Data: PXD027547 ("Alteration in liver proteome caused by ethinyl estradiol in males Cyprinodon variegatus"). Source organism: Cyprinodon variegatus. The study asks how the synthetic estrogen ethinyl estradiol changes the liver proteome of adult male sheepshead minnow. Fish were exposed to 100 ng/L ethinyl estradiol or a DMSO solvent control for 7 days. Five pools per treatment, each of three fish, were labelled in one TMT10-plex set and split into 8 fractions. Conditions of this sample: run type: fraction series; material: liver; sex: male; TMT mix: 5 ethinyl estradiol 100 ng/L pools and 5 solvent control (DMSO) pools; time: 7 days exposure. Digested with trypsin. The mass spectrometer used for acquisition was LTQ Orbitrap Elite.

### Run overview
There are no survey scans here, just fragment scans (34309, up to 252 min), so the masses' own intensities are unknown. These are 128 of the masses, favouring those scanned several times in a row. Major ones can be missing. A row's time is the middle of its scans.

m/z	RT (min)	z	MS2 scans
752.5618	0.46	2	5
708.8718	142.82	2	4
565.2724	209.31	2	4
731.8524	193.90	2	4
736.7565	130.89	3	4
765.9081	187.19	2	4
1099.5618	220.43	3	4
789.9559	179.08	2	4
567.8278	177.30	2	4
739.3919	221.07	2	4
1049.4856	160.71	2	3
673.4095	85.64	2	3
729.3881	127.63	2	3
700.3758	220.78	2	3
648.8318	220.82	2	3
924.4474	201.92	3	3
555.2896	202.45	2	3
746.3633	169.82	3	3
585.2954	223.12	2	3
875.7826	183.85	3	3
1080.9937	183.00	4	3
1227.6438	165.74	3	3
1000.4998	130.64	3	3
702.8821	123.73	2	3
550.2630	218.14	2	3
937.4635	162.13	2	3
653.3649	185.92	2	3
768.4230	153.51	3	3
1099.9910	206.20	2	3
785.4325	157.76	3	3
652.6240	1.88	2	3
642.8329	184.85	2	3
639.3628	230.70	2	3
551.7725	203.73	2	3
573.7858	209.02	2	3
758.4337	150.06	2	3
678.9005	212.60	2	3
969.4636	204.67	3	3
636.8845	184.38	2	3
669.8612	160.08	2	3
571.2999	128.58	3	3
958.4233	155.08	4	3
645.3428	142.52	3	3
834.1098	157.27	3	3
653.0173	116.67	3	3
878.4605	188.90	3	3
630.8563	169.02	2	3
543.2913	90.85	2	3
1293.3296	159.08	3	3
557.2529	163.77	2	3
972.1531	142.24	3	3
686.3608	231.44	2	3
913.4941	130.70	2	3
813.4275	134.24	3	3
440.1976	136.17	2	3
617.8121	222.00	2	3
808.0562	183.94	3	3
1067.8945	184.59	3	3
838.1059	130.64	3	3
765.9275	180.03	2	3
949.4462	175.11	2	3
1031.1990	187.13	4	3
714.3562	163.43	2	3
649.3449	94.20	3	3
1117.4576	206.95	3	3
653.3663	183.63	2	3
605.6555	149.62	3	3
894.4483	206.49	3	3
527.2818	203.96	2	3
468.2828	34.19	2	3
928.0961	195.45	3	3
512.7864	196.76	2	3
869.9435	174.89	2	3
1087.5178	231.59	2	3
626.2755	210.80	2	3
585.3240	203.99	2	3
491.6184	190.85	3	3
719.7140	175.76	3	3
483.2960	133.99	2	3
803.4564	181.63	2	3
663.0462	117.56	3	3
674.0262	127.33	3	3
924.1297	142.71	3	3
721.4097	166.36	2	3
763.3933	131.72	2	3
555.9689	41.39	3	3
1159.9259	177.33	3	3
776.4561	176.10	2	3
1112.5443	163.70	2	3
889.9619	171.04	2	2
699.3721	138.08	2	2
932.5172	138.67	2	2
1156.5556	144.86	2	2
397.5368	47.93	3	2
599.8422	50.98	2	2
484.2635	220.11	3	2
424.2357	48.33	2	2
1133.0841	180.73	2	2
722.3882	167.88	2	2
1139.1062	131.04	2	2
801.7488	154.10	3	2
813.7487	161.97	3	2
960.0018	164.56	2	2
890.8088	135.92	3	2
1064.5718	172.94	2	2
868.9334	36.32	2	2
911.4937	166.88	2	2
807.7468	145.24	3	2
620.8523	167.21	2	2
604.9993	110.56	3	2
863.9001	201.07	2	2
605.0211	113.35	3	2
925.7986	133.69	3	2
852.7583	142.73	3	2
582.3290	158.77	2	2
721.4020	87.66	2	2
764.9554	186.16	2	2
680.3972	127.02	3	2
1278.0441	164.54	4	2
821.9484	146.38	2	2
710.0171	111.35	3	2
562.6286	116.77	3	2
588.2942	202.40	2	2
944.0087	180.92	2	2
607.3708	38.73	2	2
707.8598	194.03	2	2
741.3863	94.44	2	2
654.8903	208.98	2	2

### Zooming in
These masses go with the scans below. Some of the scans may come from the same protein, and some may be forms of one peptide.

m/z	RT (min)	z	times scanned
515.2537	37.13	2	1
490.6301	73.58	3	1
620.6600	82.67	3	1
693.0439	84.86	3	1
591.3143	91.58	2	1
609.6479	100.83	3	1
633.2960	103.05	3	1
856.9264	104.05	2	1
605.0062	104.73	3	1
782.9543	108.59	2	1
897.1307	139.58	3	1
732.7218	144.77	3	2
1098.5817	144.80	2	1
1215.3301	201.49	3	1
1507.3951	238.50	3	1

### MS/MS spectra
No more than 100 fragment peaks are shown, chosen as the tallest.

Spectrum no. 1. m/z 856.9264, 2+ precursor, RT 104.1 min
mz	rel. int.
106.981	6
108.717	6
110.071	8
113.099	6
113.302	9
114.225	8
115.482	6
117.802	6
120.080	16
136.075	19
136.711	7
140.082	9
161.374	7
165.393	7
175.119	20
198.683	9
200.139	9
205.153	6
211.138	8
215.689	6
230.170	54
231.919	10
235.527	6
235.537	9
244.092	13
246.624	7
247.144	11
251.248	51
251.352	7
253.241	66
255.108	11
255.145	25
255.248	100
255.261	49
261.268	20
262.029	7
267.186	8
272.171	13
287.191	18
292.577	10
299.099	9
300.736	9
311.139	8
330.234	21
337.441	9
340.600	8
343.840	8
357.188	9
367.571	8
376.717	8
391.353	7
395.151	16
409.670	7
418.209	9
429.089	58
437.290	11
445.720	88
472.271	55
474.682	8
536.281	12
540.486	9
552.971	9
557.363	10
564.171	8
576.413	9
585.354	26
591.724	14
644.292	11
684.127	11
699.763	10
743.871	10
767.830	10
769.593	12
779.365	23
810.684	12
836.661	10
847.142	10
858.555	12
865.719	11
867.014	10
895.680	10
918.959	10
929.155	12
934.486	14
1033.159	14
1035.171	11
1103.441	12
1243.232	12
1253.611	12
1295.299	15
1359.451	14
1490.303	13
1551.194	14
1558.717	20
Matched peaks: {"imm(F)": 120.080, "imm(Y)": 136.075, "y1": 175.119, "tag ion": 230.170, "y2-NH3": 255.145, "y2": 272.171, "b1": 287.191, "a2": 330.234, "y3-NH3": 418.209, "b3": 472.271, "y4": 536.281, "a4": 557.363, "b4": 585.354, "y6": 779.365, "b7": 934.486}
Best candidate: (+229.16)-GANIFSDNETYPR (near certain, 99%)
Protein: Protein sel-1 homolog 1 (A0A3Q2DFV6)

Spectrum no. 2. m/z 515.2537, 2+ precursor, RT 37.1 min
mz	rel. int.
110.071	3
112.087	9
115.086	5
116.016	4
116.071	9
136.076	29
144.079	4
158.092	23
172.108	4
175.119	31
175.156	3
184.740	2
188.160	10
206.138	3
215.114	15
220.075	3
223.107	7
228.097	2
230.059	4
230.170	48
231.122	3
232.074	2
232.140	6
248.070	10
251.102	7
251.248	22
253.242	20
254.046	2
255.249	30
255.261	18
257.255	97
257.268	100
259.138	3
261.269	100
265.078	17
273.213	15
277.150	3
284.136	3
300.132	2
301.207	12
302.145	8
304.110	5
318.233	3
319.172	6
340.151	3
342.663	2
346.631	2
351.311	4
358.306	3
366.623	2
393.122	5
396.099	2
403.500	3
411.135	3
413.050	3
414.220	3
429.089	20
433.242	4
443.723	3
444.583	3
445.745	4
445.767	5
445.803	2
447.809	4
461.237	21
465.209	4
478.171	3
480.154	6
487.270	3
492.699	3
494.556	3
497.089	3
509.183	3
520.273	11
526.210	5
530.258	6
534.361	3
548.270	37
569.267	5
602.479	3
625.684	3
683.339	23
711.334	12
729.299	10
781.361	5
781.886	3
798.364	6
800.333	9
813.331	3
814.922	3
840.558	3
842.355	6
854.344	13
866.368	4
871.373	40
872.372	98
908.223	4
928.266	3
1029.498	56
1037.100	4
Matched peaks: {"imm(R-NH3)": 112.087, "imm(Y)": 136.076, "y1-NH3": 158.092, "y1": 175.119, "y2-NH3": 215.114, "tag ion": 230.170, "y2": 232.140, "a1": 273.213, "b1": 301.207, "y3-NH3": 302.145, "y3": 319.172, "int(C(+57.02)SY-H2O)": 393.122, "int(C(+57.02)SY)": 411.135, "a2": 433.242, "b2": 461.237, "y4-NH3": 465.209, "a3": 520.273, "b3-H2O": 530.258, "b3": 548.270, "y5": 569.267, "a4": 683.339, "b4": 711.334, "y6": 729.299, "b5": 798.364, "prec": 1029.498}
Best candidate: (+229.16)-AC(+57.02)SYSGR (near certain, 99%)
Protein: Zona pellucida sperm-binding protein 3 (A0A3Q2E210)

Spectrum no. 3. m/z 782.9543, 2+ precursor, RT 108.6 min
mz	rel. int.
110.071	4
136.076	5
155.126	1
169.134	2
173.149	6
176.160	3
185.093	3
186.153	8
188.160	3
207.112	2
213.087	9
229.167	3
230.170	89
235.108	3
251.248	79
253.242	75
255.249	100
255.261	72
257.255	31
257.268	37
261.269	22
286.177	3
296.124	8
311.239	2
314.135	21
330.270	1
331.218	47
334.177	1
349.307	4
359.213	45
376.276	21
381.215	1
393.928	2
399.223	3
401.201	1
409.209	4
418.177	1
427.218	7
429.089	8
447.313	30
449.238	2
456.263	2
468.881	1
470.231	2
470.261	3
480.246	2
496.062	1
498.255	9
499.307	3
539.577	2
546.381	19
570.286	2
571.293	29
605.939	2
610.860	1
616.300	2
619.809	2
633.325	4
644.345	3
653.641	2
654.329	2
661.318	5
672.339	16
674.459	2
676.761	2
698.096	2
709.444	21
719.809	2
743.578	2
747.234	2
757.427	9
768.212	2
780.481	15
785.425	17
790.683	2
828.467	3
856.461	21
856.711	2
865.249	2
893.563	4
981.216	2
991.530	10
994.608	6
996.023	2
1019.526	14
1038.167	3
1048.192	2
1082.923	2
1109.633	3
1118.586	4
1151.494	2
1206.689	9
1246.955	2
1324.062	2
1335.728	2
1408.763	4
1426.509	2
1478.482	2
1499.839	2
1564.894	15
Matched peaks: {"imm(Y)": 136.076, "tag ion": 230.170, "int(TLA)": 286.177, "int(PDT-H2O)": 296.124, "int(PDT)": 314.135, "a1": 331.218, "int(AYV)": 334.177, "b1": 359.213, "y1": 376.276, "int(DTLA)": 401.201, "int(PDTL)": 427.218, "y2": 447.313, "int(TLAY)": 449.238, "b2": 456.263, "int(PDTLA)": 498.255, "y3": 546.381, "b3": 571.293, "a4": 644.345, "b4-H2O": 654.329, "int(PDTLAY)": 661.318, "b4": 672.339, "y4": 709.444, "a5": 757.427, "y5": 780.481, "b5": 785.425, "a6": 828.467, "b6": 856.461, "y6": 893.563, "a7": 991.530, "y7": 994.608, "b7": 1019.526, "y8": 1109.633, "b8": 1118.586, "y9": 1206.689, "prec": 1564.894}
Best candidate: (+229.16)-EPDTLAYVAK(+229.16) (near certain, 99%)
Protein: aconitate hydratase (A0A3Q2DEW0)

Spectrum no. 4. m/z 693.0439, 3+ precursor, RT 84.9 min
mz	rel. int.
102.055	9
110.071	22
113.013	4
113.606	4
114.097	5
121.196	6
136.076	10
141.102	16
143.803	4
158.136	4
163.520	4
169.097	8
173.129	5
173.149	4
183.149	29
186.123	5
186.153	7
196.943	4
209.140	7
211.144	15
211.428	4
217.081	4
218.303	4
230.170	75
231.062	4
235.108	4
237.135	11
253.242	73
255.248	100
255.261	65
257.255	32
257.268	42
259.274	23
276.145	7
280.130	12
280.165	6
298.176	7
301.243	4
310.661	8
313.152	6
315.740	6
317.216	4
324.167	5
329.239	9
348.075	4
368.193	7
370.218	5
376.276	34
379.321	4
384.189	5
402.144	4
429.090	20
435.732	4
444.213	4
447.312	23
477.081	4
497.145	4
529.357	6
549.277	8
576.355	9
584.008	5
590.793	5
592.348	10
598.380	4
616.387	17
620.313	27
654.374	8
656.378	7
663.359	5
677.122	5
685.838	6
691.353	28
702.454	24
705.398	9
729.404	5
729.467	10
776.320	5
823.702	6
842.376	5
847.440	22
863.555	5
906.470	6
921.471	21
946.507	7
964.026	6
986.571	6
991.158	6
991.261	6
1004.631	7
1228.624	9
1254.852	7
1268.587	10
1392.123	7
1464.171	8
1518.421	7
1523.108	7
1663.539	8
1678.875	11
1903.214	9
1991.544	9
Matched peaks: {"imm(E)": 102.055, "imm(H)": 110.071, "a2": 209.140, "tag ion": 230.170, "b2": 237.135, "y3-NH3^2": 280.165, "int(PLS)": 298.176, "b7^2": 310.661, "int(SPAG)": 313.152, "b3": 324.167, "int(PAGAA)": 368.193, "y1": 376.276, "y2": 447.312, "b6": 549.277, "y3": 576.355, "b7": 620.313, "a8": 663.359, "b8": 691.353, "y4": 705.398, "y12^2": 729.404, "b10": 847.440, "y6": 921.471, "b11": 946.507}
Best candidate: HVSPAGAAVGVPLSEEEAK(+229.16) (near certain, 98%)
Protein: Bifunctional purine biosynthesis protein ATIC (A0A3Q2CR96)

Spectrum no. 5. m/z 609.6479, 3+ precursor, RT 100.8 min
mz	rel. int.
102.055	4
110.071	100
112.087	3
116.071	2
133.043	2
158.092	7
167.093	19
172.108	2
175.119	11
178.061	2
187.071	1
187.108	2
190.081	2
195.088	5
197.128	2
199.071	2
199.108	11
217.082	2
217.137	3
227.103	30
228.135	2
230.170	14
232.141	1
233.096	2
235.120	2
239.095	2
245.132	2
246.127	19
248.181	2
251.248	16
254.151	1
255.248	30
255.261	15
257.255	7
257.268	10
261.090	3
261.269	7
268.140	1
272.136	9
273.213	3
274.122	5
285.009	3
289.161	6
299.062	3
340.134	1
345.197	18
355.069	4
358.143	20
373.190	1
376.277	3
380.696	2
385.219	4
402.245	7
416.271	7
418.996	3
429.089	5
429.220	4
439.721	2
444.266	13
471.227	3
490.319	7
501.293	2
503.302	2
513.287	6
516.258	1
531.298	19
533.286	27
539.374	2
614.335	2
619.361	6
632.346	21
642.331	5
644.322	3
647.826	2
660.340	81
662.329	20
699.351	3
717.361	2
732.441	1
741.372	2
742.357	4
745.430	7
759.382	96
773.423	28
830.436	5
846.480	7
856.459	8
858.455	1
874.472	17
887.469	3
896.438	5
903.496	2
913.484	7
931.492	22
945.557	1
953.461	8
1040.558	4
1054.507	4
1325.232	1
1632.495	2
Matched peaks: {"imm(E)": 102.055, "imm(H)": 110.071, "imm(R-NH3)": 112.087, "y1-NH3": 158.092, "int(GH-CO)": 167.093, "y1": 175.119, "int(VS)": 187.108, "int(GH)": 195.088, "int(SE-H2O)": 199.071, "int(PE-CO)": 199.108, "int(SE)": 217.082, "int(ML-CO)": 217.137, "int(PE)": 227.103, "int(LGG)": 228.135, "tag ion": 230.170, "y2": 232.141, "int(EM-CO)": 233.096, "int(HP)": 235.120, "int(ML)": 245.132, "int(EM)": 261.090, "y3-NH3": 272.136, "y3": 289.161, "int(PEM-H2O)": 340.134, "b1": 345.197, "int(PEM)": 358.143, "y4-NH3": 385.219, "y4": 402.245, "a2": 416.271, "y8-H2O^2": 439.721, "b2": 444.266, "int(PEML)": 471.227, "a3": 503.302, "b3-H2O": 513.287, "y5-NH3": 516.258, "b3": 531.298, "y5": 533.286, "a4": 632.346, "b4-H2O": 642.331, "y6-H2O": 644.322, "b10^2": 647.826, "b4": 660.340, "y6": 662.329, "y7-H2O": 741.372, "y7-NH3": 742.357, "a5": 745.430, "y7": 759.382, "b5": 773.423, "a6": 846.480, "b6-H2O": 856.459, "b6": 874.472, "y8": 896.438, "a7": 903.496, "b7-H2O": 913.484, "b7": 931.492, "y9": 953.461, "y10": 1054.507}
Best candidate: (+229.16)-DVSELTGHPEMLGGR (near certain, 99%)
Protein: Bifunctional purine biosynthesis protein ATIC (A0A3Q2CR96)

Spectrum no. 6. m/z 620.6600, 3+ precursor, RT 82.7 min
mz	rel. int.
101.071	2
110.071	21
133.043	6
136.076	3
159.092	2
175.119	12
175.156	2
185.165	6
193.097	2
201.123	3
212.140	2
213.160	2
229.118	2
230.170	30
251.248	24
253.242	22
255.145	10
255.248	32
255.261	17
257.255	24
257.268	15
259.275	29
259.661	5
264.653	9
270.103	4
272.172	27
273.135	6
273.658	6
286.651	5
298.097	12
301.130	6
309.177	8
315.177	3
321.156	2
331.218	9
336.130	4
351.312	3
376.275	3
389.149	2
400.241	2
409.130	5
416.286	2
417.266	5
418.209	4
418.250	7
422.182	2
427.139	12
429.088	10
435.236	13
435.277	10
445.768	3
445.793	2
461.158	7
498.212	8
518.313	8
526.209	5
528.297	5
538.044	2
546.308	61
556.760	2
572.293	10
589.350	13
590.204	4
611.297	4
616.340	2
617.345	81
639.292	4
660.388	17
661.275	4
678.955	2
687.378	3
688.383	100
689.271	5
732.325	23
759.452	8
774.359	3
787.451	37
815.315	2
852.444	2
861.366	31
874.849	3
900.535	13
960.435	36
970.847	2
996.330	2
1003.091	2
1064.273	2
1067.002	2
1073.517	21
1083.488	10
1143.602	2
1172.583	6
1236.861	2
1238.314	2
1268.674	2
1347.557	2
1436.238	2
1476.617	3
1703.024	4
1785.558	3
Matched peaks: {"imm(Q)": 101.071, "imm(H)": 110.071, "imm(C(cam))": 133.043, "imm(Y)": 136.076, "y1": 175.119, "int(VI-CO)": 185.165, "int(VE-CO)": 201.123, "int(VI)": 213.160, "int(VE)": 229.118, "tag ion": 230.170, "y2-NH3": 255.145, "int(C(+57.02)H-CO)": 270.103, "y2": 272.172, "int(HY-CO)": 273.135, "y4^2": 286.651, "int(C(+57.02)H)": 298.097, "int(HY)": 301.130, "b1": 331.218, "int(VEC(+57.02))": 389.149, "b2-H2O": 400.241, "int(EC(+57.02)H-H2O)": 409.130, "y3-NH3": 418.209, "b2": 418.250, "y6-H2O^2": 422.182, "int(EC(+57.02)H)": 427.139, "y3": 435.236, "int(C(+57.02)HY)": 461.158, "a3": 518.313, "int(VEC(+57.02)H)": 526.209, "b3-H2O": 528.297, "b3": 546.308, "y4": 572.293, "a4": 589.350, "int(EC(+57.02)HY)": 590.204, "b4": 617.345, "a5": 660.388, "b5": 688.383, "y5": 732.325, "a6": 759.452, "b6": 787.451, "y6": 861.366, "b7": 900.535, "y7": 960.435, "y8": 1073.517, "y9": 1172.583}
Best candidate: (+229.16)-TSQAAVIVEC(+57.02)HYPR (near certain, 99%)
Protein: Zona pellucida sperm-binding protein 3 (A0A3Q2E210)

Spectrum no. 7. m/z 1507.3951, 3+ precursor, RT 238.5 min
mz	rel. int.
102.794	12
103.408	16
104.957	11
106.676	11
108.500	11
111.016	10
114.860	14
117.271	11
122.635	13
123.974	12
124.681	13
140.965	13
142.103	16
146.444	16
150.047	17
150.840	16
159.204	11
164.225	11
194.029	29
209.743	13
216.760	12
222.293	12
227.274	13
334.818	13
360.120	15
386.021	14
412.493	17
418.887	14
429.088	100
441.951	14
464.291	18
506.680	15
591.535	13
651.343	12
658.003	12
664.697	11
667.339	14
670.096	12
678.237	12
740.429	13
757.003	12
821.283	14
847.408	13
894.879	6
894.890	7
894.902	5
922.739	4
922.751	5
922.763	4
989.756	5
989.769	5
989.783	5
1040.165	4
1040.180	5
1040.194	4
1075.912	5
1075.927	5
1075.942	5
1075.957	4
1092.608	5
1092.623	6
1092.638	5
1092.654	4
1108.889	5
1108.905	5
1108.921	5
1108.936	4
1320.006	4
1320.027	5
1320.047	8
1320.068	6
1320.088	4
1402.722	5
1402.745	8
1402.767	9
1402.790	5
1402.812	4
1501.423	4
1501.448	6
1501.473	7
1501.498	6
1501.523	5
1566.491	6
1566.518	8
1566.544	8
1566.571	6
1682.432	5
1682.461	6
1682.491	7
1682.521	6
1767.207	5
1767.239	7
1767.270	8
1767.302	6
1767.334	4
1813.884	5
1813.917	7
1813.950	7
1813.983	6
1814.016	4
Matched peaks: no assignments
Best candidate: no confident match

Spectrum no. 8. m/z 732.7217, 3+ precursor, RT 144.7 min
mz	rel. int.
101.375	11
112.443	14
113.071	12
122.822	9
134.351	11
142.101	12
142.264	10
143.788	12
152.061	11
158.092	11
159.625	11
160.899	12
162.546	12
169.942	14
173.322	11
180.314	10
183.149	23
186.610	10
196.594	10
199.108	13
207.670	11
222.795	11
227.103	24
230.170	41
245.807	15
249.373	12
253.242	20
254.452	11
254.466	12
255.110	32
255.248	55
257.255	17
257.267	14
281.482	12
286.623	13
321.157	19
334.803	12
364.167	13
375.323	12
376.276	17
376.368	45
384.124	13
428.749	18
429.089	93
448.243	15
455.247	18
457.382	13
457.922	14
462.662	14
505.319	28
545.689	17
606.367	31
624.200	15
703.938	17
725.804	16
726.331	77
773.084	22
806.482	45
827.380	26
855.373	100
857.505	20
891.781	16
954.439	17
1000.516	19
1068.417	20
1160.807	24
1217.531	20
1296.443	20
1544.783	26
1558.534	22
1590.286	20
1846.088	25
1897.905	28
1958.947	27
Matched peaks: {"tag ion": 230.170, "y1": 376.276, "b2": 448.243, "y2": 505.319, "y3": 606.367, "b4": 726.331, "y5": 806.482, "a5": 827.380, "b5": 855.373, "b6": 954.439}
Best candidate: (+229.16)-SMYDEVPEPLSLTEK(+229.16) (near certain, 99%)
Protein: Bifunctional purine biosynthesis protein ATIC (A0A3Q2CR96)

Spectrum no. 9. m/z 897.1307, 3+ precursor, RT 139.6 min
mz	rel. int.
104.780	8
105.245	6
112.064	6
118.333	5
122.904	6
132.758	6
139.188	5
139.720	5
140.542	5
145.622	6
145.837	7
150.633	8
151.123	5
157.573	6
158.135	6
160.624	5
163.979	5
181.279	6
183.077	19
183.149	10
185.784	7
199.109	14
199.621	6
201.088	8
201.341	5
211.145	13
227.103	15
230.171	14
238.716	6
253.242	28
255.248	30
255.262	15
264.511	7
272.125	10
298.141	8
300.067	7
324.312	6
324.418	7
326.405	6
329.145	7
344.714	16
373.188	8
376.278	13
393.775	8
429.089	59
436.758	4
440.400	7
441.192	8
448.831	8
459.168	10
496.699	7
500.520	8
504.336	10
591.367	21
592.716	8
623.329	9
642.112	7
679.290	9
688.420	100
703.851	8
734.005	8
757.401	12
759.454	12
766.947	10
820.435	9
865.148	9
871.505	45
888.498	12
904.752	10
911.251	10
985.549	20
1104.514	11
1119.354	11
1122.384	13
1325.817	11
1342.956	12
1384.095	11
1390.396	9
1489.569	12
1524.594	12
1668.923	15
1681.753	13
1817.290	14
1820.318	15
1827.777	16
Matched peaks: {"b2-H2O": 183.077, "b2": 201.088, "tag ion": 230.171, "b3": 272.125, "int(PEA)": 298.141, "b4": 329.145, "y4^2": 344.714, "int(PFQ)": 373.188, "y1": 376.278, "y2": 504.336, "y3": 591.367, "int(PFQHI)": 623.329, "y4": 688.420, "y5": 759.454, "y6": 888.498, "y7": 985.549}
Best candidate: (+42.01)-SAAGNNPFQHIVEPLSPEAPSQK(+229.16) (very likely, 90%)
Protein: aconitate hydratase (A0A3Q2DEW0)

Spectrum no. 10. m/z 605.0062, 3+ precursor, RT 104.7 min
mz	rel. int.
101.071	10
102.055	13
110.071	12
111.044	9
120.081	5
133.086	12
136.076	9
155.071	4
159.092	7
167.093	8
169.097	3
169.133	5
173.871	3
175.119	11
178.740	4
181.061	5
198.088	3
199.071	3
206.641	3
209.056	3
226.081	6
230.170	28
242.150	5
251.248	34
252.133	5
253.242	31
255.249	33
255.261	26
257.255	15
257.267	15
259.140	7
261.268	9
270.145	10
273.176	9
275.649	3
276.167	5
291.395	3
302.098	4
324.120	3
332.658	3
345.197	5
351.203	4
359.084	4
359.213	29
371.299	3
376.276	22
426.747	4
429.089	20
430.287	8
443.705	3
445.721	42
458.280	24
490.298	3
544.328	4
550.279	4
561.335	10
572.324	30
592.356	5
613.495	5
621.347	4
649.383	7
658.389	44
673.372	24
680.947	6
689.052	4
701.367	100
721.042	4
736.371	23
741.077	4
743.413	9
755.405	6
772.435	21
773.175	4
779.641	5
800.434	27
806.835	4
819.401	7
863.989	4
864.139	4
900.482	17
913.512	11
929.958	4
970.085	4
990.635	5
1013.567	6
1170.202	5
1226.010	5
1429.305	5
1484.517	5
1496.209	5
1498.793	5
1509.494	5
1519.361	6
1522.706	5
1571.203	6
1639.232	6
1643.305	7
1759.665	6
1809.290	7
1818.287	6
Matched peaks: {"imm(Q)": 101.071, "imm(E)": 102.055, "y1": 175.119, "tag ion": 230.170, "int(PAT-H2O)": 252.133, "y2-NH3": 259.140, "int(PAT)": 270.145, "y2": 276.167, "b1": 359.213, "a2": 430.287, "b2": 458.280, "y4": 490.298, "a3": 544.328, "y5": 561.335, "b3": 572.324, "y11^2": 621.347, "y6": 658.389, "a4": 673.372, "b4": 701.367, "y7-NH3": 755.405, "y7": 772.435, "b5": 800.434, "y8": 900.482, "b6": 913.512, "y9": 1013.567}
Best candidate: (+229.16)-EVNEVIQNPATITR (near certain, 99%)
Protein: RBR-type E3 ubiquitin transferase (A0A3Q2G2K5)

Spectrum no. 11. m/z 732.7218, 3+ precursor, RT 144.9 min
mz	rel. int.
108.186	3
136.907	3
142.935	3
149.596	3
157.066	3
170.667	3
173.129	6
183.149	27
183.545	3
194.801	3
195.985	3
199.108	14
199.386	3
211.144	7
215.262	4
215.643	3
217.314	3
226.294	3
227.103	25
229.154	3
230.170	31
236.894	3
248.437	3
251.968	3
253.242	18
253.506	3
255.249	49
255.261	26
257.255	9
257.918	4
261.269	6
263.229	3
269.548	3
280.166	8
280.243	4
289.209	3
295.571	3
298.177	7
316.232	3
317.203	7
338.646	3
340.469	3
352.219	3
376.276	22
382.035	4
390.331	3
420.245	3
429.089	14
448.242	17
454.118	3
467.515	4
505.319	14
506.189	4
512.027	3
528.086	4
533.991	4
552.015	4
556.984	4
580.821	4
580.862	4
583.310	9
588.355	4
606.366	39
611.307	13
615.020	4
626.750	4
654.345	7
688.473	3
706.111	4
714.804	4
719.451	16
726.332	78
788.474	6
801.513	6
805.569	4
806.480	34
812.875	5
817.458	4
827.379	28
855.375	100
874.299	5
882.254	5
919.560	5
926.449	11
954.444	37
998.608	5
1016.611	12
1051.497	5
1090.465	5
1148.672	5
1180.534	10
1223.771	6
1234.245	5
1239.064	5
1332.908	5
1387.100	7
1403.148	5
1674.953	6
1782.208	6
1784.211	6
Same precursor as scan 8 and at about the same time. Shared peaks include scan 8's b2, b4, b5, b6, y1, y2, y3 and y5.
Matched peaks: {"int(PL-CO)": 183.149, "int(PE-CO)": 199.108, "int(PL)": 211.144, "int(PE)": 227.103, "tag ion": 230.170, "int(PLS-H2O)": 280.166, "a1": 289.209, "int(PLS)": 298.177, "b1": 317.203, "y1": 376.276, "a2": 420.245, "b2": 448.242, "y2": 505.319, "a3": 583.310, "y3-H2O": 588.355, "y3": 606.366, "b3": 611.307, "y4": 719.451, "b4": 726.332, "y5-H2O": 788.474, "y5": 806.480, "a5": 827.379, "b5": 855.375, "y6": 919.560, "a6": 926.449, "b6": 954.444, "y7-H2O": 998.608, "y7": 1016.611, "b7": 1051.497, "b8": 1180.534}
Best candidate: (+229.16)-SMYDEVPEPLSLTEK(+229.16) (near certain, 99%)
Protein: Bifunctional purine biosynthesis protein ATIC (A0A3Q2CR96)

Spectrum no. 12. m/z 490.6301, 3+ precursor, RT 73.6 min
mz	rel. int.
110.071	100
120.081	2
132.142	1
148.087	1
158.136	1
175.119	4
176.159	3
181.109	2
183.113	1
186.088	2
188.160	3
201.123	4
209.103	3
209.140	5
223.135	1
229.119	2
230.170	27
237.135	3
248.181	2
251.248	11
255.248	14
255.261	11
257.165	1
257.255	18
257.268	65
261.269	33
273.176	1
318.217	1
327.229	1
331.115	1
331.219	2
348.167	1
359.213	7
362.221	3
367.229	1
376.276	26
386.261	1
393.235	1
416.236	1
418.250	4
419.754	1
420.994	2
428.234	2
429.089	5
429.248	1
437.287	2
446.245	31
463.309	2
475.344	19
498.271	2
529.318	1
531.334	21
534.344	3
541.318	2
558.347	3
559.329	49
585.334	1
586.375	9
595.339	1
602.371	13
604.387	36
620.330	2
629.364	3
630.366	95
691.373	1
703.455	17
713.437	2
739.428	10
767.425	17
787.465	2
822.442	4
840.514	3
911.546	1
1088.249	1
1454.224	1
Matched peaks: {"imm(H)": 110.071, "int(AH-CO)": 181.109, "int(SI-H2O)": 183.113, "int(SI)": 201.123, "int(AH)": 209.103, "int(HV-CO)": 209.140, "int(VE)": 229.119, "tag ion": 230.170, "int(HV)": 237.135, "a1": 331.219, "b1": 359.213, "y1": 376.276, "a2": 418.250, "b2-H2O": 428.234, "b2": 446.245, "y2": 475.344, "b7^2": 498.271, "a3": 531.334, "b3-H2O": 541.318, "b3": 559.329, "y3-H2O": 586.375, "a4": 602.371, "y3": 604.387, "b4": 630.366, "y4": 703.455, "a5": 739.428, "b5": 767.425, "y5": 840.514, "y6": 911.546}
Best candidate: (+229.16)-ESIAHVEVK(+229.16) (near certain, 99%)
Protein: Zona pellucida sperm-binding protein 3 (A0A3Q2E210)

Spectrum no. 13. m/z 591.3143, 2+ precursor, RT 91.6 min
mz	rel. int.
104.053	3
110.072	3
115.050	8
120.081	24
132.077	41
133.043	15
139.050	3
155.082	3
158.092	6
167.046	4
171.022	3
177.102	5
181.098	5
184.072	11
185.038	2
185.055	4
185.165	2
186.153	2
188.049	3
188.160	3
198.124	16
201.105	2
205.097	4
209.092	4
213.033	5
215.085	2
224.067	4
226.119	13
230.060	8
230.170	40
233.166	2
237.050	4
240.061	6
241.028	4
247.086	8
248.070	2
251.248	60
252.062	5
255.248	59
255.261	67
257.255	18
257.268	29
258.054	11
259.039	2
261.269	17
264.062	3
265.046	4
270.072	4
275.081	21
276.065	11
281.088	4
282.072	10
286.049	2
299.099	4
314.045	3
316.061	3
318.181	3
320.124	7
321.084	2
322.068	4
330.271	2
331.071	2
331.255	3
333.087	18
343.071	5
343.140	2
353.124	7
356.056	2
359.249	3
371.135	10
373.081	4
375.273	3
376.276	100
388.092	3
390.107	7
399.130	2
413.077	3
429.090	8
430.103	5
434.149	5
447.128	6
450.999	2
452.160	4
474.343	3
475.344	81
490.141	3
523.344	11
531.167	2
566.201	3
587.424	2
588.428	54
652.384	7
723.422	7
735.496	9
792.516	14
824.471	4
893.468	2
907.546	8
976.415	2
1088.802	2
Matched peaks: {"imm(F)": 120.081, "imm(C(cam))": 133.043, "tag ion": 230.170, "a2": 247.086, "b2-NH3": 258.054, "b2": 275.081, "int(GFL)": 318.181, "int(DGF)": 320.124, "int(C(+57.02)DG)": 333.087, "y1-NH3": 359.249, "b3-NH3": 373.081, "y1": 376.276, "b3": 390.107, "b4-NH3": 430.103, "b4": 447.128, "y2": 475.344, "y3": 588.428, "y4": 735.496, "y5": 792.516, "y6": 907.546}
Best candidate: NC(+57.02)DGFLVK(+229.16) (near certain, 99%)
Protein: aconitate hydratase (A0A3Q2DEW0)

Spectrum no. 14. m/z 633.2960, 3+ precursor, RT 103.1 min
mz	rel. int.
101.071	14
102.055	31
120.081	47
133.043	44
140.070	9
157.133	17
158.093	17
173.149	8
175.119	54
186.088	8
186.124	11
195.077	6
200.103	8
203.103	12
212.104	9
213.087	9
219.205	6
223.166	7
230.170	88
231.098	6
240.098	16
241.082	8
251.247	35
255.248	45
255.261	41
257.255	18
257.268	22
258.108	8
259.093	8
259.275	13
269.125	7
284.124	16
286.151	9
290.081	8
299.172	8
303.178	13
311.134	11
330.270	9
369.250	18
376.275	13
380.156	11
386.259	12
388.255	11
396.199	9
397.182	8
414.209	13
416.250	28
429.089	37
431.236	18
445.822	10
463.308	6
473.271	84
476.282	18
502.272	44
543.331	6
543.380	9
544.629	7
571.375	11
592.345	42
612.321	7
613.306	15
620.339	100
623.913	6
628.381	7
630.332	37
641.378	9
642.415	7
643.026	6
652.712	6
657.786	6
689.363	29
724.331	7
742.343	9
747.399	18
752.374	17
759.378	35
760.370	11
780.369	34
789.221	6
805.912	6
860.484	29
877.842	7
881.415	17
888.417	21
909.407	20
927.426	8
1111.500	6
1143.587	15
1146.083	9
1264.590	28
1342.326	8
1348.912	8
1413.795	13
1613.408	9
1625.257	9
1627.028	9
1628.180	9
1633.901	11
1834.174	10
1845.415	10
Matched peaks: {"imm(Q)": 101.071, "imm(E)": 102.055, "imm(F)": 120.081, "imm(C(cam))": 133.043, "y1-NH3": 158.093, "y1": 175.119, "tag ion": 230.170, "y2-NH3": 286.151, "y2": 303.178, "a1": 388.255, "y3-NH3": 414.209, "b1": 416.250, "y3": 431.236, "b2": 473.271, "y4": 502.272, "a3": 592.345, "y5-NH3": 613.306, "b3": 620.339, "y5": 630.332, "y6-NH3": 742.343, "a4": 752.374, "y6": 759.378, "b4": 780.369, "a5": 881.415, "y7": 888.417, "b5": 909.407}
Best candidate: (+229.16)-WGFC(+57.02)ETEEQAQQR (near certain, 99%)
Protein: Protein sel-1 homolog 1 (A0A3Q2DFV6)

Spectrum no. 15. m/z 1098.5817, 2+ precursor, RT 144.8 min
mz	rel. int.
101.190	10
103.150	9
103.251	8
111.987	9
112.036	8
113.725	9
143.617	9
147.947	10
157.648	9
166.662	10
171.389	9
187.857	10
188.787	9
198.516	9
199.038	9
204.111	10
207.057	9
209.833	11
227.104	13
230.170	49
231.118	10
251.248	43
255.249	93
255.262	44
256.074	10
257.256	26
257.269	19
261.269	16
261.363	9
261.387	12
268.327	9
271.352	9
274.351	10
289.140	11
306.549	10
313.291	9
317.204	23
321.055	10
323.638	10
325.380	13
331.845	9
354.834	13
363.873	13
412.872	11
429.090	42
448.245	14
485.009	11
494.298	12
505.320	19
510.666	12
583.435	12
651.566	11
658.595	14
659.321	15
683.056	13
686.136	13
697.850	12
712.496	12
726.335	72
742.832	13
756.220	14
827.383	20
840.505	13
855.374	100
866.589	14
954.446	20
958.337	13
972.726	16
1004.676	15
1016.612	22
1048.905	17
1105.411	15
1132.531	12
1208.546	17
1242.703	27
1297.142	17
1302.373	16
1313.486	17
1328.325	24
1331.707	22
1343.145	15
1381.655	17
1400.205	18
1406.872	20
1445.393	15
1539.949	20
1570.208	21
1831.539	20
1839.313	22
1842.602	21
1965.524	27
Same neutral mass as scan 11, at another charge and at about the same time. The peaks in common include that scan's b1, b2, b4, b5, b6, y2 and y7.
Matched peaks: {"tag ion": 230.170, "b1": 317.204, "b2": 448.245, "y2": 505.320, "b4": 726.335, "a5": 827.383, "b5": 855.374, "b6": 954.446, "y7": 1016.612, "y9": 1242.703}
Best candidate: (+229.16)-SMYDEVPEPLSLTEK(+229.16) (near certain, 99%)
Protein: Bifunctional purine biosynthesis protein ATIC (A0A3Q2CR96)

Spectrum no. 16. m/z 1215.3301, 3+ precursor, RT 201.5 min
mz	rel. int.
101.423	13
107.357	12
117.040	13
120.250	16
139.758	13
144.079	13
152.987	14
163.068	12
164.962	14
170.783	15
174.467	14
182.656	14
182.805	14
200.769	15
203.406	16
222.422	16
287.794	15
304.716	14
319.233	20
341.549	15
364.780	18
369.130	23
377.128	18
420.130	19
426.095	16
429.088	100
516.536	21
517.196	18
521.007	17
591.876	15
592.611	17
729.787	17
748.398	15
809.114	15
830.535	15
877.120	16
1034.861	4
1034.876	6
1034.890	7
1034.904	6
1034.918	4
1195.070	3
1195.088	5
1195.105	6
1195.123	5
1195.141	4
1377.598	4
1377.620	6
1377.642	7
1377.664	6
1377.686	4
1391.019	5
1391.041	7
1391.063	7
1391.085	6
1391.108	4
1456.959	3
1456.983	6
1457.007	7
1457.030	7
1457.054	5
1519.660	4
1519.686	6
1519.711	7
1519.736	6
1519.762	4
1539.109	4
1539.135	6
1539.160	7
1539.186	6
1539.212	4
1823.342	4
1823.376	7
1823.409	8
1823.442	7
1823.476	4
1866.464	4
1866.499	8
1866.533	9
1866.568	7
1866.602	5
Matched peaks: no assignments
Best candidate: no confident match

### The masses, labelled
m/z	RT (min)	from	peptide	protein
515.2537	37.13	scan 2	(+229.16)-AC(+57.02)SYSGR	Zona pellucida sperm-binding protein 3 (A0A3Q2E210)
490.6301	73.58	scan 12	(+229.16)-ESIAHVEVK(+229.16)	Zona pellucida sperm-binding protein 3 (A0A3Q2E210)
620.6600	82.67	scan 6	(+229.16)-TSQAAVIVEC(+57.02)HYPR	Zona pellucida sperm-binding protein 3 (A0A3Q2E210)
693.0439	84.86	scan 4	HVSPAGAAVGVPLSEEEAK(+229.16)	Bifunctional purine biosynthesis protein ATIC (A0A3Q2CR96)
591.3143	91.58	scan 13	NC(+57.02)DGFLVK(+229.16)	aconitate hydratase (A0A3Q2DEW0)
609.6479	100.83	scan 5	(+229.16)-DVSELTGHPEMLGGR	Bifunctional purine biosynthesis protein ATIC (A0A3Q2CR96)
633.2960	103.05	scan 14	(+229.16)-WGFC(+57.02)ETEEQAQQR	Protein sel-1 homolog 1 (A0A3Q2DFV6)
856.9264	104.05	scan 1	(+229.16)-GANIFSDNETYPR	Protein sel-1 homolog 1 (A0A3Q2DFV6)
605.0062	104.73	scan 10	(+229.16)-EVNEVIQNPATITR	RBR-type E3 ubiquitin transferase (A0A3Q2G2K5)
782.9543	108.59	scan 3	(+229.16)-EPDTLAYVAK(+229.16)	aconitate hydratase (A0A3Q2DEW0)
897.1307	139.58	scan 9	(+42.01)-SAAGNNPFQHIVEPLSPEAPSQK(+229.16)	aconitate hydratase (A0A3Q2DEW0)
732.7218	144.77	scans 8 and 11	(+229.16)-SMYDEVPEPLSLTEK(+229.16)	Bifunctional purine biosynthesis protein ATIC (A0A3Q2CR96)
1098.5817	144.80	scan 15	(+229.16)-SMYDEVPEPLSLTEK(+229.16)	Bifunctional purine biosynthesis protein ATIC (A0A3Q2CR96)
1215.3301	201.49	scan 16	unknown	-
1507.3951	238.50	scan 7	unknown	-

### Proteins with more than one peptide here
- Scans 1 and 14: 2 peptides of Protein sel-1 homolog 1 (A0A3Q2DFV6). These scans cover residues 164-176 and 600-612 of its 814 residues.
- Scans 2, 6 and 12: 3 peptides of Zona pellucida sperm-binding protein 3 (A0A3Q2E210). These scans cover residues 80-88, 161-174 and 329-335 of its 421 residues.
- Scans 3, 9 and 13: 3 peptides of aconitate hydratase (A0A3Q2DEW0). These scans cover residues 2-24, 53-60 and 330-339 of its 857 residues.
- Scans 4, 5, 8, 11 and 15: 3 peptides of Bifunctional purine biosynthesis protein ATIC (A0A3Q2CR96). These scans cover residues 50-64, 267-285 and 509-523 of its 591 residues.